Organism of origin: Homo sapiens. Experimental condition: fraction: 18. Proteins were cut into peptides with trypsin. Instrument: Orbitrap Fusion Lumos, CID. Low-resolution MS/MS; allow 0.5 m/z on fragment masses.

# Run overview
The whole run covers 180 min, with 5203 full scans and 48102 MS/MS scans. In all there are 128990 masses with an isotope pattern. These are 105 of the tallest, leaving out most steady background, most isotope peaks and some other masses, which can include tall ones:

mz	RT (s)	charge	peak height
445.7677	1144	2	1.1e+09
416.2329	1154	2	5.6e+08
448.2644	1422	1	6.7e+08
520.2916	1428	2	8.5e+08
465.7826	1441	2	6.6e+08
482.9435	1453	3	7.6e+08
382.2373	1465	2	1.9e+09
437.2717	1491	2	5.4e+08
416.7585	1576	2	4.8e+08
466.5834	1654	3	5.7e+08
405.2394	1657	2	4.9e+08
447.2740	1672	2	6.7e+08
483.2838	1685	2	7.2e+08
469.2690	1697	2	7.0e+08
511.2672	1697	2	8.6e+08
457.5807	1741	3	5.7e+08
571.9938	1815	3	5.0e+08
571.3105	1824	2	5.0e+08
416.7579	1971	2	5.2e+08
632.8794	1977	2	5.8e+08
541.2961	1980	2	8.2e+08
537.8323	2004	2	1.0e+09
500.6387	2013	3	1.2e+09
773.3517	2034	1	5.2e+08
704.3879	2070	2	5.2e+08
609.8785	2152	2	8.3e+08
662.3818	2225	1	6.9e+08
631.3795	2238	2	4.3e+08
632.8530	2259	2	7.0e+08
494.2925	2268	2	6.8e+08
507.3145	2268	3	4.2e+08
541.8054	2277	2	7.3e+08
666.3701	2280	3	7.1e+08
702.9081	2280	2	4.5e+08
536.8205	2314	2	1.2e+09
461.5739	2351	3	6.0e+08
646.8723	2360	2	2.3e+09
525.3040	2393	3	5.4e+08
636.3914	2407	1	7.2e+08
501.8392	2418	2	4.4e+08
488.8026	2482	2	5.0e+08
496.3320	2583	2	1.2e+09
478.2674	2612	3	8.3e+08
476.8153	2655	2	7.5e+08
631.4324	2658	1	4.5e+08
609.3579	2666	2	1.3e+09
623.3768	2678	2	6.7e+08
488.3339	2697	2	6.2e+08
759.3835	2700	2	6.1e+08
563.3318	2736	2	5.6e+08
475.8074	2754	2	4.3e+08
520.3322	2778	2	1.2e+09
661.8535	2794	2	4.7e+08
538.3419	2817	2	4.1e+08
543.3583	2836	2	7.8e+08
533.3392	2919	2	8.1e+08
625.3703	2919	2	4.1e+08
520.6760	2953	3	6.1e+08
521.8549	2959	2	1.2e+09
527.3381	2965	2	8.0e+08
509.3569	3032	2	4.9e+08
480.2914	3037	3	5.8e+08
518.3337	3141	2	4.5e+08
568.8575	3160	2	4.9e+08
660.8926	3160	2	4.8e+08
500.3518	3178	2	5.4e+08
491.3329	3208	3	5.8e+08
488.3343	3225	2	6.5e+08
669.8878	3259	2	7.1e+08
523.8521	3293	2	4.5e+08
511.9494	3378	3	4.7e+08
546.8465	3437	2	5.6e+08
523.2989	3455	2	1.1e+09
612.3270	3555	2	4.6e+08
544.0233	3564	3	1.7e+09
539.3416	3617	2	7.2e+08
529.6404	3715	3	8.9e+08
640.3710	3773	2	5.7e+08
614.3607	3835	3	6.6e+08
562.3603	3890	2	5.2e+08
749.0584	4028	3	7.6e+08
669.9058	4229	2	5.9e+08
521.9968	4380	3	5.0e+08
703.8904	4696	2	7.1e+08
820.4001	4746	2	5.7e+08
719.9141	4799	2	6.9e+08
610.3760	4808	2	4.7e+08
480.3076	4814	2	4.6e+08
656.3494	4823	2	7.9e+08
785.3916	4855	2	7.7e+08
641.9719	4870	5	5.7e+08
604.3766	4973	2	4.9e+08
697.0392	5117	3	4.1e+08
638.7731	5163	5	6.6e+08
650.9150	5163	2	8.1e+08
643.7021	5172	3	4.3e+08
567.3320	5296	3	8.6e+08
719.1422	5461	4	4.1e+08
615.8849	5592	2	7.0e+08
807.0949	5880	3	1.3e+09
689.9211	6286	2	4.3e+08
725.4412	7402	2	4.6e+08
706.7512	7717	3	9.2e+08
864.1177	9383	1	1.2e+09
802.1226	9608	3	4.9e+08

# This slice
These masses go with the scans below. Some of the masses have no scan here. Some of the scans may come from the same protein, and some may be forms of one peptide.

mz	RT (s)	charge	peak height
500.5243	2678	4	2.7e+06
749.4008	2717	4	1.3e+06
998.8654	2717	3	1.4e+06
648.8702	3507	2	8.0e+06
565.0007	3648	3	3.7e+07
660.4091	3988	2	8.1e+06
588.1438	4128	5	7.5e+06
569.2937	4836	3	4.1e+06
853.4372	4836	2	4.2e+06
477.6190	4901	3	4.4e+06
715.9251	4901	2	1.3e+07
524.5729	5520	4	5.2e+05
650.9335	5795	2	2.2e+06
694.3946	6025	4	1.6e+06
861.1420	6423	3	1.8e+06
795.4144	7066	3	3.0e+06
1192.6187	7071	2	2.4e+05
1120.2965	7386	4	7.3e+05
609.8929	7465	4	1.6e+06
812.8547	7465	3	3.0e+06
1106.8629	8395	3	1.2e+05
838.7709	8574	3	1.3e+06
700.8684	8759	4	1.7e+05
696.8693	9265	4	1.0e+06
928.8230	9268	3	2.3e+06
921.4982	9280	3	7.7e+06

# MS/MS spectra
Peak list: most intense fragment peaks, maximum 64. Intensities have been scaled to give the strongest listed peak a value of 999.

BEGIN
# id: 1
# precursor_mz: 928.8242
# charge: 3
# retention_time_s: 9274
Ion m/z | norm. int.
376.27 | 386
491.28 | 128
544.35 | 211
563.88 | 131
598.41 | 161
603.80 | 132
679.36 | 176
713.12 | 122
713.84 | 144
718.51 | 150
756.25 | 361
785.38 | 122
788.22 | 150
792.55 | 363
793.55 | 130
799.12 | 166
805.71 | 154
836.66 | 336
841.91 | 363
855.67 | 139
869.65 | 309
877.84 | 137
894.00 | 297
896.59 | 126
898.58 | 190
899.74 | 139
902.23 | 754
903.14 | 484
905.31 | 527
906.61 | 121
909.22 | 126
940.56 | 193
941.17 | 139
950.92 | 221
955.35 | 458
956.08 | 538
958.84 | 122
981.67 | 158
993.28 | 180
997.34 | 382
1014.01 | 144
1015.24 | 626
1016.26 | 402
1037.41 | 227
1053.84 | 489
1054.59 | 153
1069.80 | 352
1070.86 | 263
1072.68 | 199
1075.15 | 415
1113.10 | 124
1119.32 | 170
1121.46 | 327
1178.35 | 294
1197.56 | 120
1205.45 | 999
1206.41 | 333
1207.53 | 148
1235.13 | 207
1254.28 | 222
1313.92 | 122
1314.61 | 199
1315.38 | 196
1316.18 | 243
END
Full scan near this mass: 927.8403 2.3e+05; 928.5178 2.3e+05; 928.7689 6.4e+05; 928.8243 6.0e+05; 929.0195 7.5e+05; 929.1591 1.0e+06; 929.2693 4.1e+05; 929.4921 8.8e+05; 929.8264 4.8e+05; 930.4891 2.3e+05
Annotation: none
Top candidate: unknown

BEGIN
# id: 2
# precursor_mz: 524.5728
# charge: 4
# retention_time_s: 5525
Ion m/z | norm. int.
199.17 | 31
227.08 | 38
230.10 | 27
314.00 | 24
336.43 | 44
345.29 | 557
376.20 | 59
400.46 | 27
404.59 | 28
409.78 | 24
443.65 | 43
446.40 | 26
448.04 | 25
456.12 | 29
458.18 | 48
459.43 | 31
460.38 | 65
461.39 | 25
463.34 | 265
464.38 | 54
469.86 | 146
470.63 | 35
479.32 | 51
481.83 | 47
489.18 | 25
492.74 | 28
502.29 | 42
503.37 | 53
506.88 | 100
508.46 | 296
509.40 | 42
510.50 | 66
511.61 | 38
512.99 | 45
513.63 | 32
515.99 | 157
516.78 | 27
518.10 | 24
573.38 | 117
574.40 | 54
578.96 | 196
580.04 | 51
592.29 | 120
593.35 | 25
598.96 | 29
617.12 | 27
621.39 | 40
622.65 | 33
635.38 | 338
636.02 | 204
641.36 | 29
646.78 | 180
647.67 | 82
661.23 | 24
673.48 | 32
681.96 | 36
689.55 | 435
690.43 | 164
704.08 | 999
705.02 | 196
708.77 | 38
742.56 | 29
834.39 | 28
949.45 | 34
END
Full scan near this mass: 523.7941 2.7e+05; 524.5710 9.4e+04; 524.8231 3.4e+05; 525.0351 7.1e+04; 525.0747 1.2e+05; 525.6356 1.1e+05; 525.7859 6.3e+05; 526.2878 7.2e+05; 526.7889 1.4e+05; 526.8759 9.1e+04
Annotation: b8^2 704.08, y4^2 345.29, y4 689.55, b7^2 635.38, y9^3 508.46, y2 463.34, b6^2 578.96, y4 iso1 690.43, b8^3 469.86, y3 592.29, b3 573.38, y1 376.20, y2 iso1 464.38, b2 458.18, y3 iso1 593.35
Top candidate: (+229.16)-IDDLIK(+229.16)LHPESK(+229.16), 99%
Source protein: T-complex protein 1 subunit alpha (TCP1, P17987)

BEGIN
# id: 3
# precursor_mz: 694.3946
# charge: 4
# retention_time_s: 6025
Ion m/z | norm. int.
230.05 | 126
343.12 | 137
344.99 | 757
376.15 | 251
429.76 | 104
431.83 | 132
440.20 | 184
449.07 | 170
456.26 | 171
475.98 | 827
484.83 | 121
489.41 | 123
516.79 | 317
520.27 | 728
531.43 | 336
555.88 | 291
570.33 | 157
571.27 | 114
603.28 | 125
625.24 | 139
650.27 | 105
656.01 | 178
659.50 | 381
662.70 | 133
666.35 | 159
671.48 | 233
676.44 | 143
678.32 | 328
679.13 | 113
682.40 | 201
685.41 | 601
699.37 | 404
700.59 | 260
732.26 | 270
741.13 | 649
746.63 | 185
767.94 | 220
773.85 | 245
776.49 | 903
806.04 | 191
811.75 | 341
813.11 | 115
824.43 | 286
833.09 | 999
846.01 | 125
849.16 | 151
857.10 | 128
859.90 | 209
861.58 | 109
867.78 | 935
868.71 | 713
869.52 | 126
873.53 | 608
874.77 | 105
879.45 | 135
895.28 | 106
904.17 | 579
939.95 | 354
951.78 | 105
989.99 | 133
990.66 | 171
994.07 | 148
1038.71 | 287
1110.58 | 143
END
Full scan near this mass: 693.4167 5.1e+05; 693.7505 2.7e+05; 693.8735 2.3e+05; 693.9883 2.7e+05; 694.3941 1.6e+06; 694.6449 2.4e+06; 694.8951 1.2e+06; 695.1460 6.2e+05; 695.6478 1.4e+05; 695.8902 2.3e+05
Annotation: y13^2 833.09, b21^3 867.78, y12^2 776.49, y11^2 741.13, y15^2 904.17, b4 699.37, y10^2 659.50, y16^2 939.95, y21^3 811.75, y7^2 516.79, y13^3 or b9^2 555.88, y18^2 1038.71, b4-NH3 682.40, b2 456.26, b3 570.33, b9 1110.58, b1 or y3-H2O 343.12, b6-H2O 879.45, y17^2 989.99
Top candidate: (+229.16)-IINEPTAAAIAYGLDRTGK(+229.16)GER, 99%
Source protein: Heat shock 70 kDa protein 1A (HSPA1A, P0DMV8)

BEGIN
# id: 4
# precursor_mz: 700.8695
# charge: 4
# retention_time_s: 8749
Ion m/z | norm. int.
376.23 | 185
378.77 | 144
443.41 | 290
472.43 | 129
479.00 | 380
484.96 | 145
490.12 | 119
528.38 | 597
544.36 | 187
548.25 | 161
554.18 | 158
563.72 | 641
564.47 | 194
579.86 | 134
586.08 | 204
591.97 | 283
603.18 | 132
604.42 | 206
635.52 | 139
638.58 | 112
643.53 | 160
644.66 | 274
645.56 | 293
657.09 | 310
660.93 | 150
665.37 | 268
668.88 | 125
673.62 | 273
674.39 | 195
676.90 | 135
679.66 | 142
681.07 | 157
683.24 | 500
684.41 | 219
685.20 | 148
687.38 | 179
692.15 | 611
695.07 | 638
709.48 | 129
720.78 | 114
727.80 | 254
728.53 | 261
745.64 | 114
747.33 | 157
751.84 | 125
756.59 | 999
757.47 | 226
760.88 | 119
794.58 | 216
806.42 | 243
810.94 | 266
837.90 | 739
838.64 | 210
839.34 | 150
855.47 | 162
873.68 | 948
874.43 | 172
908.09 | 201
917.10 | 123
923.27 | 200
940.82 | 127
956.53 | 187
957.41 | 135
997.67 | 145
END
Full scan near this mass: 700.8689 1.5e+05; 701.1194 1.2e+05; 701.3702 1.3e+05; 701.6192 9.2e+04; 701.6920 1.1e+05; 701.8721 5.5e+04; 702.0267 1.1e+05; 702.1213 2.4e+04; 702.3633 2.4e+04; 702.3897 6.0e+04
Annotation: none
Top candidate: no confident match

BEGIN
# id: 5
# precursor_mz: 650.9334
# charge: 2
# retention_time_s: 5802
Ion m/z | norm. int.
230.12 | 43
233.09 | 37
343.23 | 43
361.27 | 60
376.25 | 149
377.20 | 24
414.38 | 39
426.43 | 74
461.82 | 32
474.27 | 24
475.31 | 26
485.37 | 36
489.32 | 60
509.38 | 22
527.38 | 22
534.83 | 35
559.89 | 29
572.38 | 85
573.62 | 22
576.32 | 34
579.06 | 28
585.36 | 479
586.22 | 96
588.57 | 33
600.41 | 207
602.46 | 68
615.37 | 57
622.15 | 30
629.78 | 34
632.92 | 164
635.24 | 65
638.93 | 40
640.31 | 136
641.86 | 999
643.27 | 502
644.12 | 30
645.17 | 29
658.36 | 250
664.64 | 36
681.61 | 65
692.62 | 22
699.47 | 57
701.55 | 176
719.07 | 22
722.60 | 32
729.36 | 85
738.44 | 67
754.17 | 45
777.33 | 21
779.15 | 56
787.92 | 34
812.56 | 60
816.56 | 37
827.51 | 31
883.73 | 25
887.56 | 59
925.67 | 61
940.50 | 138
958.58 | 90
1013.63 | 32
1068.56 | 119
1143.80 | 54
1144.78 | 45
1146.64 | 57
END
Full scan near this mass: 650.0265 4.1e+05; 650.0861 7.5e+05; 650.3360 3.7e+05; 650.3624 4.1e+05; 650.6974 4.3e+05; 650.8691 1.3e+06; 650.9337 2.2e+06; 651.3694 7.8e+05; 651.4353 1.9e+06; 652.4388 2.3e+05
Annotation: prec-H2O^2 641.86, y3-NH3 585.36, b4 600.41, y4 701.55, y1 376.25, y3-NH3 iso1 586.22, y7 958.58, a4 572.38, y3 602.46, b7 925.67, y2 489.32, b6 812.56, y6 887.56, b5 699.47, b1 343.23, b2 414.38, y5 816.56, b3 485.37, y1 iso1 377.20
Top candidate: (+229.16)-LAADVILK(+229.16), 99%
Source protein: Protein CIP2A (CIP2A, Q8TCG1)

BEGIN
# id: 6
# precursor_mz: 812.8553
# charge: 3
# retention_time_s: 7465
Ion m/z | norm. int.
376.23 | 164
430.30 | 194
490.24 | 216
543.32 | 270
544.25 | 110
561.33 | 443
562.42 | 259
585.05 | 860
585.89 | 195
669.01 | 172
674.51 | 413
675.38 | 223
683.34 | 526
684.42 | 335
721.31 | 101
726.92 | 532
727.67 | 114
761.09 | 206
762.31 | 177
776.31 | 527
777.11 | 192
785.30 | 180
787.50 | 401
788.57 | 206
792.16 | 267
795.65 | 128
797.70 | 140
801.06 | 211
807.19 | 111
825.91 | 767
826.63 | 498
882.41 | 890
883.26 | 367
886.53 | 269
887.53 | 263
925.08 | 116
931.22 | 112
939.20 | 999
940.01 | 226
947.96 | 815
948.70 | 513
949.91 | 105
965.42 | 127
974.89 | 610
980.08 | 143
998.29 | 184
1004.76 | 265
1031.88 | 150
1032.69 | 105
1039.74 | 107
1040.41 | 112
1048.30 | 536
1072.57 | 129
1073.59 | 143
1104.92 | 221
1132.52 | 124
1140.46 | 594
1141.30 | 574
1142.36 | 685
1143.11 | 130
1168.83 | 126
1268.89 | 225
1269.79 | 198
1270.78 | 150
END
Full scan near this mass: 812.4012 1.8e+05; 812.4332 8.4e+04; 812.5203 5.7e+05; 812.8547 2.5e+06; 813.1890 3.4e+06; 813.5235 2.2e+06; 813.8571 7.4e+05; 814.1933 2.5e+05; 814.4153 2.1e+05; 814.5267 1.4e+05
Annotation: b13^2 882.41, b7^2 585.05, y14^2 947.96, b12^2 825.91, b10^2 726.92, b11^2 776.31, b9^2 683.34, y3 561.33, y4 674.51, y5 787.50, b3 543.32, y6 886.53, y10 1268.89, y4 iso1 675.38, y2 490.24, y5 iso1 788.57, y10 iso1 1269.79, b2 430.30, y1 376.23, y8 1072.57, b7 1168.83, b3 iso1 544.25
Top candidate: (+229.16)-LSLPNGK(+229.16)PVSVVLLANK(+229.16), 99%
Source protein: Ras-related protein Rab-38 (RAB38, P57729)

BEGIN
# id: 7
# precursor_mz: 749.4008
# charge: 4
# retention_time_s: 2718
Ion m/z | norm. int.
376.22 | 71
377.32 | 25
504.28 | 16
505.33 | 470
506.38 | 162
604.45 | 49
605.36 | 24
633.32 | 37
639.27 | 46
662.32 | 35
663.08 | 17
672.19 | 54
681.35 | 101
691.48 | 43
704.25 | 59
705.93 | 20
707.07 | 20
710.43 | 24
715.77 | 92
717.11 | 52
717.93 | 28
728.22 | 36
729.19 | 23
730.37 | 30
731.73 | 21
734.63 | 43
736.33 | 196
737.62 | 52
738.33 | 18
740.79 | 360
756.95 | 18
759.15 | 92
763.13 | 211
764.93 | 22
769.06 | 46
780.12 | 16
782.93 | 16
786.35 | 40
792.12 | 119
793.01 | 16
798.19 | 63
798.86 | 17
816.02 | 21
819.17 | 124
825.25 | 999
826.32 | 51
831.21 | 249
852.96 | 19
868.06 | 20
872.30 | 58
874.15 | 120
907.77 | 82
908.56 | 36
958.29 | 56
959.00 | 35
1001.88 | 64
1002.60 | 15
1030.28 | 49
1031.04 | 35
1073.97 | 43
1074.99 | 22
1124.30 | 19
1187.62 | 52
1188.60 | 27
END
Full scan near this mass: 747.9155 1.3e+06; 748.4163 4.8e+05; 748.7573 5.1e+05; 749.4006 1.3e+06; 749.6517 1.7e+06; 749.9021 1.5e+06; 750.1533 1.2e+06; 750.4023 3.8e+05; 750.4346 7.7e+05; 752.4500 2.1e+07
Annotation: y2 505.33, y2 iso1 506.38, b10^2 759.15, b9^2 715.77, b13^2 907.77, y1 376.22, y3 604.45, b16^2 1030.28, y1 iso1 377.32, y3 iso1 605.36
Top candidate: (+229.16)-NEK(+229.16)PTQSVSSPEATSGSTGSVEK(+229.16), 99%
Source protein: Histone-lysine N-methyltransferase NSD3 (NSD3, Q9BZ95)

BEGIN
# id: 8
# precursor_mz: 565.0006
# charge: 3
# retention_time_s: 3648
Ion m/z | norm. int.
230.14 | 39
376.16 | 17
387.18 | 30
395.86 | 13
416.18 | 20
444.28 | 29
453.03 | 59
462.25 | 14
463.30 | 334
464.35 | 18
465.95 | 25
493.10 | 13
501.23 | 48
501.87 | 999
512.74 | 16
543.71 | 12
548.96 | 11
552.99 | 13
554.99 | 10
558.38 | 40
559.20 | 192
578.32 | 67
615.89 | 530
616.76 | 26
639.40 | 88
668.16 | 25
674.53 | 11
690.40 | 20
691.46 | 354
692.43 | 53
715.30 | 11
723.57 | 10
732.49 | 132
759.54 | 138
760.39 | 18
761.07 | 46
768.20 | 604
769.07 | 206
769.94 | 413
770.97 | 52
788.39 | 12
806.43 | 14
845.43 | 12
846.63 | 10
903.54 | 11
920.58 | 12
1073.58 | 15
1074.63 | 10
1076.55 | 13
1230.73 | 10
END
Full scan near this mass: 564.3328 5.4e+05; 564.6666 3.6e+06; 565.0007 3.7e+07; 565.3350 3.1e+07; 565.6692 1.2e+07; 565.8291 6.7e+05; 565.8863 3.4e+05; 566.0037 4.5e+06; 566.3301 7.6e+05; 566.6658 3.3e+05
Annotation: b4^2 501.87, b6^2 615.89, y4 691.46, y2 463.30, prec-H2O^3 559.20, y7^2 639.40, y3 578.32, y4 iso1 692.43, b5^2 558.38, b2^2 387.18, b3^2 444.28, b1 416.18, y2 iso1 464.35
Top candidate: (+229.16)-WK(+229.16)NDLDSK(+229.16), 99%
Source protein: Ras-related protein Rab-38 (RAB38, P57729)

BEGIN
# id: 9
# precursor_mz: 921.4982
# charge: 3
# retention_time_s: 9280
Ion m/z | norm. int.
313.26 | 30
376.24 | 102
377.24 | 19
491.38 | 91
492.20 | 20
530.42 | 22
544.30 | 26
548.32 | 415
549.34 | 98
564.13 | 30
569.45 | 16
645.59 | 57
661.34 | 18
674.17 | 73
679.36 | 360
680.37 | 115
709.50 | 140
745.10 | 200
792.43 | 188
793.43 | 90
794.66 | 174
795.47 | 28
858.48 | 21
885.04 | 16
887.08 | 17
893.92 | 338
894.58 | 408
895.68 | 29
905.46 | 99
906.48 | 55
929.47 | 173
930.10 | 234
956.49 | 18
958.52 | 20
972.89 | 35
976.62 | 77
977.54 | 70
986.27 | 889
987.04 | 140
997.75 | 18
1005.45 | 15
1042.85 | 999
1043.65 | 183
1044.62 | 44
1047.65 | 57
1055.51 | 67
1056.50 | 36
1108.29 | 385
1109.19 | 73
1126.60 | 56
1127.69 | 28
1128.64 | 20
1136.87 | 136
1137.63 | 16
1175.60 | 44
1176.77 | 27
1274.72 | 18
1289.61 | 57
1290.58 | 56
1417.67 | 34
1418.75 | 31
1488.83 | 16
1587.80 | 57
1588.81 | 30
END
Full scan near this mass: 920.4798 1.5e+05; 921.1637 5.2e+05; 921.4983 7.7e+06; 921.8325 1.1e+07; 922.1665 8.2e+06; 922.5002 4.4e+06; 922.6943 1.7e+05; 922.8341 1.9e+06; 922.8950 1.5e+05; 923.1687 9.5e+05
Annotation: b19^2 1042.85, b18^2 986.27, y3 548.32, b20^2 1108.29, y4 679.36, b16^2 893.92, b13^2 745.10, y5 792.43, b14^2 794.66, b17^2 929.47, b21^2 1136.87, y4 iso1 680.37, y1 376.24, y6 905.46, y3 iso1 549.34, y2 491.38, y5 iso1 793.43, y7 976.62, b8 1055.51, b10 1289.61, y8 1047.65, b14 1587.80, b10 iso1 1290.58, b9 1126.60, y6 iso1 906.48, y9 1175.60, b8 iso1 1056.50, b12 1417.67, b12 iso1 1418.75, b14 iso1 1588.81, y9 iso1 1176.77, b3 544.30, b15^2 858.48, y2 iso1 492.20, y1 iso1 377.24, b7 956.49, y10 1274.72, b13 1488.83
Top candidate: (+229.16)-SINPDEAVAYGAAVQAAILMGDK(+229.16), 99%
Source protein: Heat shock 70 kDa protein 1A (HSPA1A, P0DMV8) (or a close relative)

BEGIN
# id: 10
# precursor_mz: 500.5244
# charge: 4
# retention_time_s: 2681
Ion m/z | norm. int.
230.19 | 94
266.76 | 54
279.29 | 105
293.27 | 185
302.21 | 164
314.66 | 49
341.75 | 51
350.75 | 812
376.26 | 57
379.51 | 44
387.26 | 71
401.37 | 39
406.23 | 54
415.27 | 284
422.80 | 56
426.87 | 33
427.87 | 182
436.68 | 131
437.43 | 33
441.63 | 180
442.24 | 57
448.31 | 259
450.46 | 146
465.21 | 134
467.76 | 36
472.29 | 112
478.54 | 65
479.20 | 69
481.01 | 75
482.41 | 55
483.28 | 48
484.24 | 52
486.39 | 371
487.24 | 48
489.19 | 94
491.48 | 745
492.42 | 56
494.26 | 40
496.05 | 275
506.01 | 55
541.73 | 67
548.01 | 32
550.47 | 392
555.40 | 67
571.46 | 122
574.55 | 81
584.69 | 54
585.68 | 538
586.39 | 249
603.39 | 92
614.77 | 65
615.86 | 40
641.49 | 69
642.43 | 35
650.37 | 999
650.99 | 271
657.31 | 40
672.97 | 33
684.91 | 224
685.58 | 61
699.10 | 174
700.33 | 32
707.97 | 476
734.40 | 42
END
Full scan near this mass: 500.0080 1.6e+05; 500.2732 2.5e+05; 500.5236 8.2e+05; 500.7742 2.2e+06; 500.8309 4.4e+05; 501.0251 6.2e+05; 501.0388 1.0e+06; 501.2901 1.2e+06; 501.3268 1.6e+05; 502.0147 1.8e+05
Annotation: y9^2 650.37, b4^2 350.75, y8^2 585.68, y10^2 707.97, y7^2 550.47, y6^2 486.39, b5^2 415.27, prec-H2O^4 496.05, b2 448.31, b3^2 293.27, y1 376.26
Top candidate: (+229.16)-AFHN(+0.98)EAQVNPERK(+229.16), 90%
Source protein: T-complex protein 1 subunit alpha (TCP1, P17987)

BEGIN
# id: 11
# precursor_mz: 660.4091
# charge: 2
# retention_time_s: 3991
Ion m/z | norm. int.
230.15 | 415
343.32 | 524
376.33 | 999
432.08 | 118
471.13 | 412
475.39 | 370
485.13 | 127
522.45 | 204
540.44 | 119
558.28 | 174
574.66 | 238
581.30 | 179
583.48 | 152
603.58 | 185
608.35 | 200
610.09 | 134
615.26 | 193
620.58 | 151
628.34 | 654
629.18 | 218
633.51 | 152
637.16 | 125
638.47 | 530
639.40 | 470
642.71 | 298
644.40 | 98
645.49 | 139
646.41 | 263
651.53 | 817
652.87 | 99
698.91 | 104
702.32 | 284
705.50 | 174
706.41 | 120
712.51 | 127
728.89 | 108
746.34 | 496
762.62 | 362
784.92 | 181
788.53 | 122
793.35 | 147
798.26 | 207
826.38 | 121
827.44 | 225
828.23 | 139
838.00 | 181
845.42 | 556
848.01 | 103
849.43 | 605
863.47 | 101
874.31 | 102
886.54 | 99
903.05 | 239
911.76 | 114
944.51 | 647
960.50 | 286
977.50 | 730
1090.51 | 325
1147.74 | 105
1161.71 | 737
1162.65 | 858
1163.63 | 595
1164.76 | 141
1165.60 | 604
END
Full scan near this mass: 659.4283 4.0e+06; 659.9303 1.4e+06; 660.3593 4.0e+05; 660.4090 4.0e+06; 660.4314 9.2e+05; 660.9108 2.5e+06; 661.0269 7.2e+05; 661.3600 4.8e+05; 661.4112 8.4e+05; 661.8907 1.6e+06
Annotation: y1 376.33, prec-H2O^2 651.53, y7 977.50, b7 944.51, y6 849.43, b6 845.42, b1 343.32, b5 746.34, b2 471.13, y2 475.39, y5 762.62, y7-NH3 960.50, b6-H2O 827.44, b4 615.26, y4 705.50, b3 558.28, b3-H2O 540.44
Top candidate: (+229.16)-LQSGMVVK(+229.16), 99%
Source protein: Protein CIP2A (CIP2A, Q8TCG1)

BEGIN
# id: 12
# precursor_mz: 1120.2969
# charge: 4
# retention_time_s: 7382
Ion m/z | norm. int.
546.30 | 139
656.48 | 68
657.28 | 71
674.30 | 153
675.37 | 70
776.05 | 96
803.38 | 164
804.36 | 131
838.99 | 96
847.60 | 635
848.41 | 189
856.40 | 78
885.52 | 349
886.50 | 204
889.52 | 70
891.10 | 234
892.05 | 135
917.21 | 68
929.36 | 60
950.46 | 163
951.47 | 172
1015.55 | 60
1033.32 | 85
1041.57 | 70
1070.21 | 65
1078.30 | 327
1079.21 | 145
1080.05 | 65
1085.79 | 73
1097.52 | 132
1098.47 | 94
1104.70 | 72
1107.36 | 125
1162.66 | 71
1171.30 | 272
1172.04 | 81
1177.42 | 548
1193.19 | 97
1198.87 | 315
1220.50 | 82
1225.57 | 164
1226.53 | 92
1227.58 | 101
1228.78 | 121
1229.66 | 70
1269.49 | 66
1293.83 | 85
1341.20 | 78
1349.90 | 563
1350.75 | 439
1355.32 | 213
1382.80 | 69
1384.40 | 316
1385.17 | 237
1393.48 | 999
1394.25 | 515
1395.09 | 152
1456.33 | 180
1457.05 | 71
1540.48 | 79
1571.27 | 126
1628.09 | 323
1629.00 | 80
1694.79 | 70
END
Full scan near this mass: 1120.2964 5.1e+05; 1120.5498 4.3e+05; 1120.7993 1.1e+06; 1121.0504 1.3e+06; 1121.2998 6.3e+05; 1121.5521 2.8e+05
Annotation: b22^2 1393.48, y13^2 847.60, b21^2 1349.90, b6 885.52, b16^2 1078.30, y26^2 1628.09, b22-H2O^2 1384.40, y29^3 1198.87, b18^2 1171.30, y14^2 891.10, b6 iso1 886.50, y6 803.38, y9 1225.57, y7 950.46, y5 674.30, y4 546.30, y8 1097.52, b25^2 1571.27, b19^2 1228.78, y8 iso1 1098.47, y9 iso1 1226.53, y26^3 1085.79, y5-NH3 657.28, y5 iso1 675.37, b11 1382.80, b4 656.48
Top candidate: (+229.16)-ILAETQPELGTWGDGK(+229.16)GEDELSPEEIQM(+15.99)FEQENQR, 99%
Source protein: Syntaxin-18 (STX18, Q9P2W9)

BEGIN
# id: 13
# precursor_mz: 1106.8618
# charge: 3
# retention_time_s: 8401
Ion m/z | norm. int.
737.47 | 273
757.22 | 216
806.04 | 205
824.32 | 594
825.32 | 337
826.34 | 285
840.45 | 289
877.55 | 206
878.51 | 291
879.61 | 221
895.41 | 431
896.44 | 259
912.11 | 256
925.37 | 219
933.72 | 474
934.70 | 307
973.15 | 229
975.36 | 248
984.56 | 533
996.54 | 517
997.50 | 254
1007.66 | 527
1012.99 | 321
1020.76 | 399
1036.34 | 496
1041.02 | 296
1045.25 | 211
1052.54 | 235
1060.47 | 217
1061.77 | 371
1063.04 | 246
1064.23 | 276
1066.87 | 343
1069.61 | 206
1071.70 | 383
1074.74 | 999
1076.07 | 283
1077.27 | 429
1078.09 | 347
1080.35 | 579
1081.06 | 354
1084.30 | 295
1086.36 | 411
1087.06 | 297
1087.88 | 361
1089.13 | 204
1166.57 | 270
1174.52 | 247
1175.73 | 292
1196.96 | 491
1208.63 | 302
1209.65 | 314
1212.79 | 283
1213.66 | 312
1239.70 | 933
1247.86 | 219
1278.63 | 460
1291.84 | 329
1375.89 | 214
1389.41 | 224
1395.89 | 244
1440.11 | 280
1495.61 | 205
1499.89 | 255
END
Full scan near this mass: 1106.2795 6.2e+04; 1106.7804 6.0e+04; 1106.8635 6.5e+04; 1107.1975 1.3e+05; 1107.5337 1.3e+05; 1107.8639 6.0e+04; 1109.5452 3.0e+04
Annotation: y8 824.32, b7 1007.66, y10 996.54, b15^2 933.72, y9 895.41, b18^2 1077.27, y8 iso1 825.32, b23^2 1291.84, b17^2 1012.99, b9 1209.65, b6 878.51, y7 or a5 737.47, y12 1166.57, y9 iso1 896.44, y10 iso1 997.50, b11 1395.89
Top candidate: (+229.16)-DVSSFLETTADVEEITGEGLTASGSGDVM(+15.99)R, 90%
Source protein: Bromodomain adjacent to zinc finger domain protein 2A (BAZ2A, Q9UIF9)

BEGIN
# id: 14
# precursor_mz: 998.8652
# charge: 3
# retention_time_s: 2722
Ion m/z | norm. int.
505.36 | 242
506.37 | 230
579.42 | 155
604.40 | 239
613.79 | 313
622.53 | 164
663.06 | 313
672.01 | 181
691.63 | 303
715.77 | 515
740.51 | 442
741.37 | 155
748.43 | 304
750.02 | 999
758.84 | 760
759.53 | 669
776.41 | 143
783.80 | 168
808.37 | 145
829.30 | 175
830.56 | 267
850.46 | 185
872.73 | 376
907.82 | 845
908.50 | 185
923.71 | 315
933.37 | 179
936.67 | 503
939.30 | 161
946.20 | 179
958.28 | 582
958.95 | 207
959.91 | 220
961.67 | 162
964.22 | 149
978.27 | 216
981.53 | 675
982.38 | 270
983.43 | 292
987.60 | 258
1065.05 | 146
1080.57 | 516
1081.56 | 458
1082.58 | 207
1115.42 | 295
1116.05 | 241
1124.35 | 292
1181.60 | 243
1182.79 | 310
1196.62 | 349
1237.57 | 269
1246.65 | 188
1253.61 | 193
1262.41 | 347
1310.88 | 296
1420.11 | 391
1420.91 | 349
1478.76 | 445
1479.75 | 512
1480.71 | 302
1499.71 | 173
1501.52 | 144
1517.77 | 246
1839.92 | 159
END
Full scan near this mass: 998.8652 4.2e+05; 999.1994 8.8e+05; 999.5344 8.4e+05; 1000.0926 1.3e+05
The same neutral mass as scan 7, at another charge and at about the same time. Recurring here: scan 7's b10^2, b13^2, y2 and y3.
Annotation: b13^2 907.82, b10^2 758.84, b14^2 958.28, y9 1080.57, y13 iso1 1479.75, y7 936.67, y13 1478.76, y5 748.43, y12^2 691.63, b18^2 1124.35, b3 830.56, y10 1181.60, y2 505.36, y3 604.40, b8^2 672.01, y14^2 783.80, b7^2 622.53, b17-NH3^2 or b17-H2O^2 1065.05
Top candidate: (+229.16)-NEK(+229.16)PTQSVSSPEATSGSTGSVEK(+229.16), 99%
Source protein: Histone-lysine N-methyltransferase NSD3 (NSD3, Q9BZ95)

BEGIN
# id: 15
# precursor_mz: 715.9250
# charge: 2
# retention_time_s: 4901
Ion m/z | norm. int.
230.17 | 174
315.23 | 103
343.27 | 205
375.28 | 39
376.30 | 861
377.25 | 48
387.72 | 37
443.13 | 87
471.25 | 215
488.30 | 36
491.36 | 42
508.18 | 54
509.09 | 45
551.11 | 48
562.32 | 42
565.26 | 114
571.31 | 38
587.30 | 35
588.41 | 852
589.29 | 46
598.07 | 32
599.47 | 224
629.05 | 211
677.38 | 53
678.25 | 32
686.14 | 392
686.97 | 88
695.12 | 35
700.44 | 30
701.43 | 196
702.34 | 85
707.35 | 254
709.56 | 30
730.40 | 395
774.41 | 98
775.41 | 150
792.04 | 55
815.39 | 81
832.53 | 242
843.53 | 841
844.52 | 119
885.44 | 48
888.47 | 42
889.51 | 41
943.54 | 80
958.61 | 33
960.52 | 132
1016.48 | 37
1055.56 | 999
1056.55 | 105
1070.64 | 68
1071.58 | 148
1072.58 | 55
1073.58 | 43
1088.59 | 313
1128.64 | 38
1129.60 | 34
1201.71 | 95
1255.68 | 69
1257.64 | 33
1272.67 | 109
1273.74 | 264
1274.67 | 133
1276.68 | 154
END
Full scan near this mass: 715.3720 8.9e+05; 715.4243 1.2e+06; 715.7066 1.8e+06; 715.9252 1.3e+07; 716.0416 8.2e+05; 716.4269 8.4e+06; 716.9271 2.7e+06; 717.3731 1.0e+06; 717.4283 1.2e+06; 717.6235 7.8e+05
Annotation: b7 1055.56, y1 376.30, y3 588.41, b5 843.53, b4 730.40, y7 1088.59, y5 832.53, b3 599.47, b2 471.25, b1 343.27, y4 701.43, y7-NH3 1071.58, y6 960.52, b5 iso1 844.52, b7 iso1 1056.55, a1 315.23, y4 iso1 702.34, y6-NH3 943.54, y7-H2O 1070.64, y7-NH3 iso1 1072.58, y1 iso1 377.25, y3 iso1 589.29, y2 491.36
Top candidate: (+229.16)-IQQMLPDK(+229.16), 99%
Source protein: REST corepressor 1 (RCOR1, Q9UKL0) (or a close relative)

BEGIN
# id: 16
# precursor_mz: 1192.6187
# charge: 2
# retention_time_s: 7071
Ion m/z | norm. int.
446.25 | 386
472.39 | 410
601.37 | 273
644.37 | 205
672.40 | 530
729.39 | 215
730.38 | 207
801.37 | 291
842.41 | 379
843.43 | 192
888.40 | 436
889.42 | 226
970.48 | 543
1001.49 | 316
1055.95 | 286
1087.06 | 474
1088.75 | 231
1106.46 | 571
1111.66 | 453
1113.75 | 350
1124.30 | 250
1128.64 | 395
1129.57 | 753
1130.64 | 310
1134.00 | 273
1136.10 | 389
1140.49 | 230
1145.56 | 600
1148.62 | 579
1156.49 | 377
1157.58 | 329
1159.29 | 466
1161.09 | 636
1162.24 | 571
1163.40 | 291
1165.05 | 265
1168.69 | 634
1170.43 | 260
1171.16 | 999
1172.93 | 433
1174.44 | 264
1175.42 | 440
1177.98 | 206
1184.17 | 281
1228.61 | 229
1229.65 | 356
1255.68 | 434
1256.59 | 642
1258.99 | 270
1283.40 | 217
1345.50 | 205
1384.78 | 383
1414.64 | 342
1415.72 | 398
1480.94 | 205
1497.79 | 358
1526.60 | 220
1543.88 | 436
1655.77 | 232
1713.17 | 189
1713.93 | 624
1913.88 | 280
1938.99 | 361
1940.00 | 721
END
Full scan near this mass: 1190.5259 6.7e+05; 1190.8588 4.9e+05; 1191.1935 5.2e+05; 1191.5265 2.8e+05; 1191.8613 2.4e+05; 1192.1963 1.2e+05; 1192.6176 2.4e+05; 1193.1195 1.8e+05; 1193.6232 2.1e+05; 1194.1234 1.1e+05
Annotation: y10 1129.57, b7 970.48, b4 672.40, y8 888.40, b9 1255.68, y4 472.39, a8 1128.64, b2 446.25, b6 842.41, b8 1156.49, y17 1938.99, y12 1414.64, b8 iso1 1157.58, y9 1001.49, y10 iso1 1130.64, y7 801.37, y5 601.37, y14 1655.77, y11 1228.61, y8 iso1 889.42, b5 729.39, y6 730.38, a4 644.37, b6 iso1 843.43
Top candidate: (+229.16)-DTPEGLQWVQLSAEEIPSR, 99%
Source protein: Bromodomain adjacent to zinc finger domain protein 2A (BAZ2A, Q9UIF9)

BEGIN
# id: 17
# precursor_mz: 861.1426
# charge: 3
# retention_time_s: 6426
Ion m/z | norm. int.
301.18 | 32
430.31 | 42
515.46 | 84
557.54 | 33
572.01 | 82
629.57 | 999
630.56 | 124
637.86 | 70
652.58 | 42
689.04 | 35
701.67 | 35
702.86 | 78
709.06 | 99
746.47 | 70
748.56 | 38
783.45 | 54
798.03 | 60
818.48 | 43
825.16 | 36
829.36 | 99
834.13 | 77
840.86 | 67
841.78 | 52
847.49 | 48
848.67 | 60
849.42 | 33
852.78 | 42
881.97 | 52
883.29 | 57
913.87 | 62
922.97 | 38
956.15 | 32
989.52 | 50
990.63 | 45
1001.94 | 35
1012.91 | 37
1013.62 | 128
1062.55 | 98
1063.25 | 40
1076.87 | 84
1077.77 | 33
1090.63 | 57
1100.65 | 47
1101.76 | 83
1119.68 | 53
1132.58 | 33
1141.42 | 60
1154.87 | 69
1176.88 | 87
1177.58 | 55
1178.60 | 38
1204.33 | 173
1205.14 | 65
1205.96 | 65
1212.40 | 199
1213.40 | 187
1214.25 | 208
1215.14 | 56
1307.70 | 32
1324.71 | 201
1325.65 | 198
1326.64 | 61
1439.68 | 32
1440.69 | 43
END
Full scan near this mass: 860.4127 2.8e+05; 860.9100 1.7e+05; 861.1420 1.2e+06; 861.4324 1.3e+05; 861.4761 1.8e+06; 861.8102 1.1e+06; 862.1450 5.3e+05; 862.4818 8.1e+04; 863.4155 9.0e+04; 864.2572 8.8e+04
Annotation: b7^2 629.57, y12 1324.71, y12 iso1 1325.65, b18^2 1204.33, b15^2 1062.55, b5^2 515.46, y17^2 1076.87, b6^2 572.01, b9^2 746.47, b17^2 1154.87, y10 1090.63, y11 1177.58, y9 989.52, y7 818.48, b2 430.31, y11 iso1 1178.60, y5 557.54, y13 1439.68, b1 301.18
Top candidate: (+229.16)-AENQK(+229.16)LDFSTGNFNVLAVR, 99%
Source protein: Translocating chain-associated membrane protein 1 (TRAM1, Q15629)

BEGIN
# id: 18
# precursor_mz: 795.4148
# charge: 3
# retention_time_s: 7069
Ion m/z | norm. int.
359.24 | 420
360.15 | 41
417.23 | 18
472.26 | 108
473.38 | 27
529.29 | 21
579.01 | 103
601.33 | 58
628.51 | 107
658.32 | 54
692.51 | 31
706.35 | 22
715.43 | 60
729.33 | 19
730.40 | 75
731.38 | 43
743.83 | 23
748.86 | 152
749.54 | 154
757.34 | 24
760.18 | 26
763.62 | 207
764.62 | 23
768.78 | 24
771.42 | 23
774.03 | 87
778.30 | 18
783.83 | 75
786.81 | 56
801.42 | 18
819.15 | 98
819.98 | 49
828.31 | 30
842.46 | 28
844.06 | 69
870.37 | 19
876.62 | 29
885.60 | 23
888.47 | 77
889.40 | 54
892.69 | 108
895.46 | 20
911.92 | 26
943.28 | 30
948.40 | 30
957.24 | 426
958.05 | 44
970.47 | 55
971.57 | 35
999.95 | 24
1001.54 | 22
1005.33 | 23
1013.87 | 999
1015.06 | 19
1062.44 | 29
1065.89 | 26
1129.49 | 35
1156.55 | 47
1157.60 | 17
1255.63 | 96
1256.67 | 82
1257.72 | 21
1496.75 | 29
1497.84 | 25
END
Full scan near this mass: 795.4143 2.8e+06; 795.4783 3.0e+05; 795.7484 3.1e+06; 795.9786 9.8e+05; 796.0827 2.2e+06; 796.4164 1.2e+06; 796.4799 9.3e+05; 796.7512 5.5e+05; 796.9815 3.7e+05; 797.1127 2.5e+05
The same neutral mass as scan 16, at another charge and at about the same time. The peaks in common include that scan's b9, y4, y5, y6, y7, y8, y9 and y10.
Annotation: b16^2 1013.87, b15^2 957.24, y3 359.24, y13-NH3^2 763.62, b11^2 748.86, b14^2 892.69, y4 472.26, b9^2 628.51, b8^2 579.01, b13-H2O^2 819.15, b9 1255.63, b9 iso1 1256.67, y8 888.47, y6 730.40, y5 601.33, b7 970.47, y8 iso1 889.40, b8 1156.55, y6 iso1 731.38, y3 iso1 360.15, b7 iso1 971.57, y10 1129.49, b10^2 692.51, b11 1496.75, b6 842.46, y4 iso1 473.38, b11 iso1 1497.84, y9 1001.54, b5 729.33, y7 801.42, b8 iso1 1157.60
Top candidate: (+229.16)-DTPEGLQWVQLSAEEIPSR, 99%
Source protein: Bromodomain adjacent to zinc finger domain protein 2A (BAZ2A, Q9UIF9)

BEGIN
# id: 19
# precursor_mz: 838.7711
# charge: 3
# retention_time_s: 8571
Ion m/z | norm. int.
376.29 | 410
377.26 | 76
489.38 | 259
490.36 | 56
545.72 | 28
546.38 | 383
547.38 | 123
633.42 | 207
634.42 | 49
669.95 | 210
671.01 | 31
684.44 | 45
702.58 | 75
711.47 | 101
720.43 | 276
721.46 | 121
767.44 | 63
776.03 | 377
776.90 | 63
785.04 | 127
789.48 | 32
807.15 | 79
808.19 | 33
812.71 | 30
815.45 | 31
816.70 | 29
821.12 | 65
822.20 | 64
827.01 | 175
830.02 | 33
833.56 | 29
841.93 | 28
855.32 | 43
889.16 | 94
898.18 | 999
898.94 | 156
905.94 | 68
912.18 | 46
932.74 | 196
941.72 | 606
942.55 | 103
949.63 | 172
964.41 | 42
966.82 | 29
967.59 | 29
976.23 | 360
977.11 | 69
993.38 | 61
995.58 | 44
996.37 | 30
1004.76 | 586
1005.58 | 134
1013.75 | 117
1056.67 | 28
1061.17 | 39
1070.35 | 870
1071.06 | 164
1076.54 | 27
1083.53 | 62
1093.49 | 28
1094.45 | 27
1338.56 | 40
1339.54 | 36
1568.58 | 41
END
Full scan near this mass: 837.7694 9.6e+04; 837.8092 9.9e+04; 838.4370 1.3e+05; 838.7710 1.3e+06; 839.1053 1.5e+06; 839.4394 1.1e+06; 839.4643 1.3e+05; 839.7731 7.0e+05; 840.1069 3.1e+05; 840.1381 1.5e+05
Annotation: b14^2 898.18, b18^2 1070.35, b15^2 941.72, b17-H2O^2 1004.76, y1 376.29, y3 546.38, y12^2 776.03, b16-H2O^2 976.23, y5 720.43, y2 489.38, b10^2 669.95, y4 633.42, b15-H2O^2 932.74, b12^2 785.04, y3 iso1 547.38, b17^2 1013.75, y11^2 or b11-H2O^2 711.47, b14-H2O^2 or y14-NH3^2 889.16, y1 iso1 377.26, y2 iso1 490.36, y4 iso1 634.42, b7 964.41, b12 1568.58, b10 1338.56, b18-H2O^2 1061.17, b10 iso1 1339.54, y6-H2O 815.45, y6 833.56, b8 1093.49, b8-NH3 1076.54
Top candidate: (+229.16)-VFGGMNEENMTELLSSGLK(+229.16), 99%
Source protein: Muskelin (MKLN1, Q9UL63)

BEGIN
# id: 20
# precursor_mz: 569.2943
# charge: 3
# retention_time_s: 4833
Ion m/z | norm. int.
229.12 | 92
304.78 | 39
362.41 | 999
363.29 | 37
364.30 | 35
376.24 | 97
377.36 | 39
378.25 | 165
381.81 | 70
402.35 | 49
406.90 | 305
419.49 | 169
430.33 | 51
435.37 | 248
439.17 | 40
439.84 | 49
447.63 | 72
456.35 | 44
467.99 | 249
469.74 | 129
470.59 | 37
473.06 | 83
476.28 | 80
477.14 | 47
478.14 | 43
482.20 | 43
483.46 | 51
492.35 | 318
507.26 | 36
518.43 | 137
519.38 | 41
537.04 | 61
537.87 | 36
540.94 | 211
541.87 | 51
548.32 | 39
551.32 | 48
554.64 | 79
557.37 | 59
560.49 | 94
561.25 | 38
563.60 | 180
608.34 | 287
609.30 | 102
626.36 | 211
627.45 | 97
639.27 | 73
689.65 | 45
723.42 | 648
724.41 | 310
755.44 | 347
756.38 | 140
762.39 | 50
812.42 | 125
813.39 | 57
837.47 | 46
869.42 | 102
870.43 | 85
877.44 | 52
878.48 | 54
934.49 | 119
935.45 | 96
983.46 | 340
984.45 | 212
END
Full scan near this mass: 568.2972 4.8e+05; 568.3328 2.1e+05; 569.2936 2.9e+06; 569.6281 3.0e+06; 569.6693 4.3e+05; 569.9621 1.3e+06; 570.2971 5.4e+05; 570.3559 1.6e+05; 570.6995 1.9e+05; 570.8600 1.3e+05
Annotation: y7^2 362.41, y7 723.42, b4 755.44, b7 983.46, b7^2 492.35, y7 iso1 724.41, b5^2 406.90, b3 608.34, b6^2 435.37, b7 iso1 984.45, b8^2 or y11-H2O^2 540.94, y6 626.36, prec-H2O^3 563.60, y8^2 419.49, b4^2 378.25, b4 iso1 756.38, b5 812.42, y10-NH3 934.49, b6 869.42, y6 iso1 627.45, y10^2 476.28, b5 iso1 813.39, y9-NH3 877.44, y4 430.33, y8 837.47
Top candidate: (+229.16)-FC(+57.02)AFGGNPPVTGPR, 99%
Source protein: DNA-directed RNA polymerase I subunit RPA34 (POLR1G, O15446)

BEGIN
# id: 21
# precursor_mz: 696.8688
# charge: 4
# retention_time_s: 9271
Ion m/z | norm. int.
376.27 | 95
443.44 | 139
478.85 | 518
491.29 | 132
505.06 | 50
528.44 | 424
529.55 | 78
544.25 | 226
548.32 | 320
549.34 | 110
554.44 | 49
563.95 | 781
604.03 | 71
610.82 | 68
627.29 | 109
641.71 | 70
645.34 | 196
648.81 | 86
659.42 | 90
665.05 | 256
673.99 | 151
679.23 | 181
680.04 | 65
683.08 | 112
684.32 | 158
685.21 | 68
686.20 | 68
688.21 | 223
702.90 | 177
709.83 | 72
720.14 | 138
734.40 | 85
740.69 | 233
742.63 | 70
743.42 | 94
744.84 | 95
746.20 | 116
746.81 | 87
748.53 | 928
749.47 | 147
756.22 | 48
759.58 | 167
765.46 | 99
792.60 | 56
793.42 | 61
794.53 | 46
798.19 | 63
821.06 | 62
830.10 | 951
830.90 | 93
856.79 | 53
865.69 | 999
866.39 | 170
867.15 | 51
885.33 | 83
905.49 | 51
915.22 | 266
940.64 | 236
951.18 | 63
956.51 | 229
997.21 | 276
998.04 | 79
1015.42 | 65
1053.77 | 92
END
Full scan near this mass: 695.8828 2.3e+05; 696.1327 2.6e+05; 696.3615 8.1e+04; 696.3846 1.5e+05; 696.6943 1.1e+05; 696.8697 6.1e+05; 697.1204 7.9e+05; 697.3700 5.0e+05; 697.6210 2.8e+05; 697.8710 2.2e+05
Annotation: none
Top candidate: no reliable match

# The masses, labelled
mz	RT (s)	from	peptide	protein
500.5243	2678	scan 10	(+229.16)-AFHN(+0.98)EAQVNPERK(+229.16)	TCP1
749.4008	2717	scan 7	(+229.16)-NEK(+229.16)PTQSVSSPEATSGSTGSVEK(+229.16)	NSD3
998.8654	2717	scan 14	(+229.16)-NEK(+229.16)PTQSVSSPEATSGSTGSVEK(+229.16)	NSD3
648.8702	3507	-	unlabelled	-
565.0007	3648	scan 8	(+229.16)-WK(+229.16)NDLDSK(+229.16)	RAB38
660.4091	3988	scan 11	(+229.16)-LQSGMVVK(+229.16)	CIP2A
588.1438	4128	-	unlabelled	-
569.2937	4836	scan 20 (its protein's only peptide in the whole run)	(+229.16)-FC(+57.02)AFGGNPPVTGPR	POLR1G (rests on one peptide)
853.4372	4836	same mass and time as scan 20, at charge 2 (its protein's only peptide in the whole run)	(+229.16)-FC(+57.02)AFGGNPPVTGPR	POLR1G (rests on one peptide)
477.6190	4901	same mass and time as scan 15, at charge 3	(+229.16)-IQQMLPDK(+229.16)	RCOR1 (or a close relative)
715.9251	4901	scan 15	(+229.16)-IQQMLPDK(+229.16)	RCOR1 (or a close relative)
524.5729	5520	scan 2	(+229.16)-IDDLIK(+229.16)LHPESK(+229.16)	TCP1
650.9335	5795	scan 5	(+229.16)-LAADVILK(+229.16)	CIP2A
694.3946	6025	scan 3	(+229.16)-IINEPTAAAIAYGLDRTGK(+229.16)GER	HSPA1A
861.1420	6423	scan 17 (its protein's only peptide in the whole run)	(+229.16)-AENQK(+229.16)LDFSTGNFNVLAVR	TRAM1 (rests on one peptide)
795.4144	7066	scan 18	(+229.16)-DTPEGLQWVQLSAEEIPSR	BAZ2A
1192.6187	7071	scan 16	(+229.16)-DTPEGLQWVQLSAEEIPSR	BAZ2A
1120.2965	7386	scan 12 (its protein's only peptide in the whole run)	(+229.16)-ILAETQPELGTWGDGK(+229.16)GEDELSPEEIQM(+15.99)FEQENQR	STX18 (rests on one peptide)
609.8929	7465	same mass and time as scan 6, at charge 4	(+229.16)-LSLPNGK(+229.16)PVSVVLLANK(+229.16)	RAB38
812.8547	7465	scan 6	(+229.16)-LSLPNGK(+229.16)PVSVVLLANK(+229.16)	RAB38
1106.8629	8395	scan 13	(+229.16)-DVSSFLETTADVEEITGEGLTASGSGDVM(+15.99)R	BAZ2A
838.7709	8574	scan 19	(+229.16)-VFGGMNEENMTELLSSGLK(+229.16)	MKLN1
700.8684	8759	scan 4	unlabelled	-
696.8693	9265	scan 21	unlabelled	-
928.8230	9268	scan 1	unlabelled	-
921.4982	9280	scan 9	(+229.16)-SINPDEAVAYGAAVQAAILMGDK(+229.16)	HSPA1A (or a close relative)

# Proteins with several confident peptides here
- Scans 2 and 10: 2 peptides of T-complex protein 1 subunit alpha (TCP1, P17987). These scans cover residues 469-481 and 527-538 of its 556 residues.
- Scans 3 and 9: 2 peptides of Heat shock 70 kDa protein 1A (HSPA1A, P0DMV8). These scans cover residues 172-193 and 362-384 of its 641 residues. 1 of the peptides could also come from a close relative.
- Scans 5 and 11: 2 peptides of Protein CIP2A (CIP2A, Q8TCG1). These scans cover residues 474-481 and 604-611 of its 905 residues.
- Scans 6 and 8: 2 peptides of Ras-related protein Rab-38 (RAB38, P57729). These scans cover residues 104-128 of its 211 residues.
- Scans 13, 16 and 18: 2 peptides of Bromodomain adjacent to zinc finger domain protein 2A (BAZ2A, Q9UIF9). These scans cover residues 514-543 and 626-644 of its 1905 residues.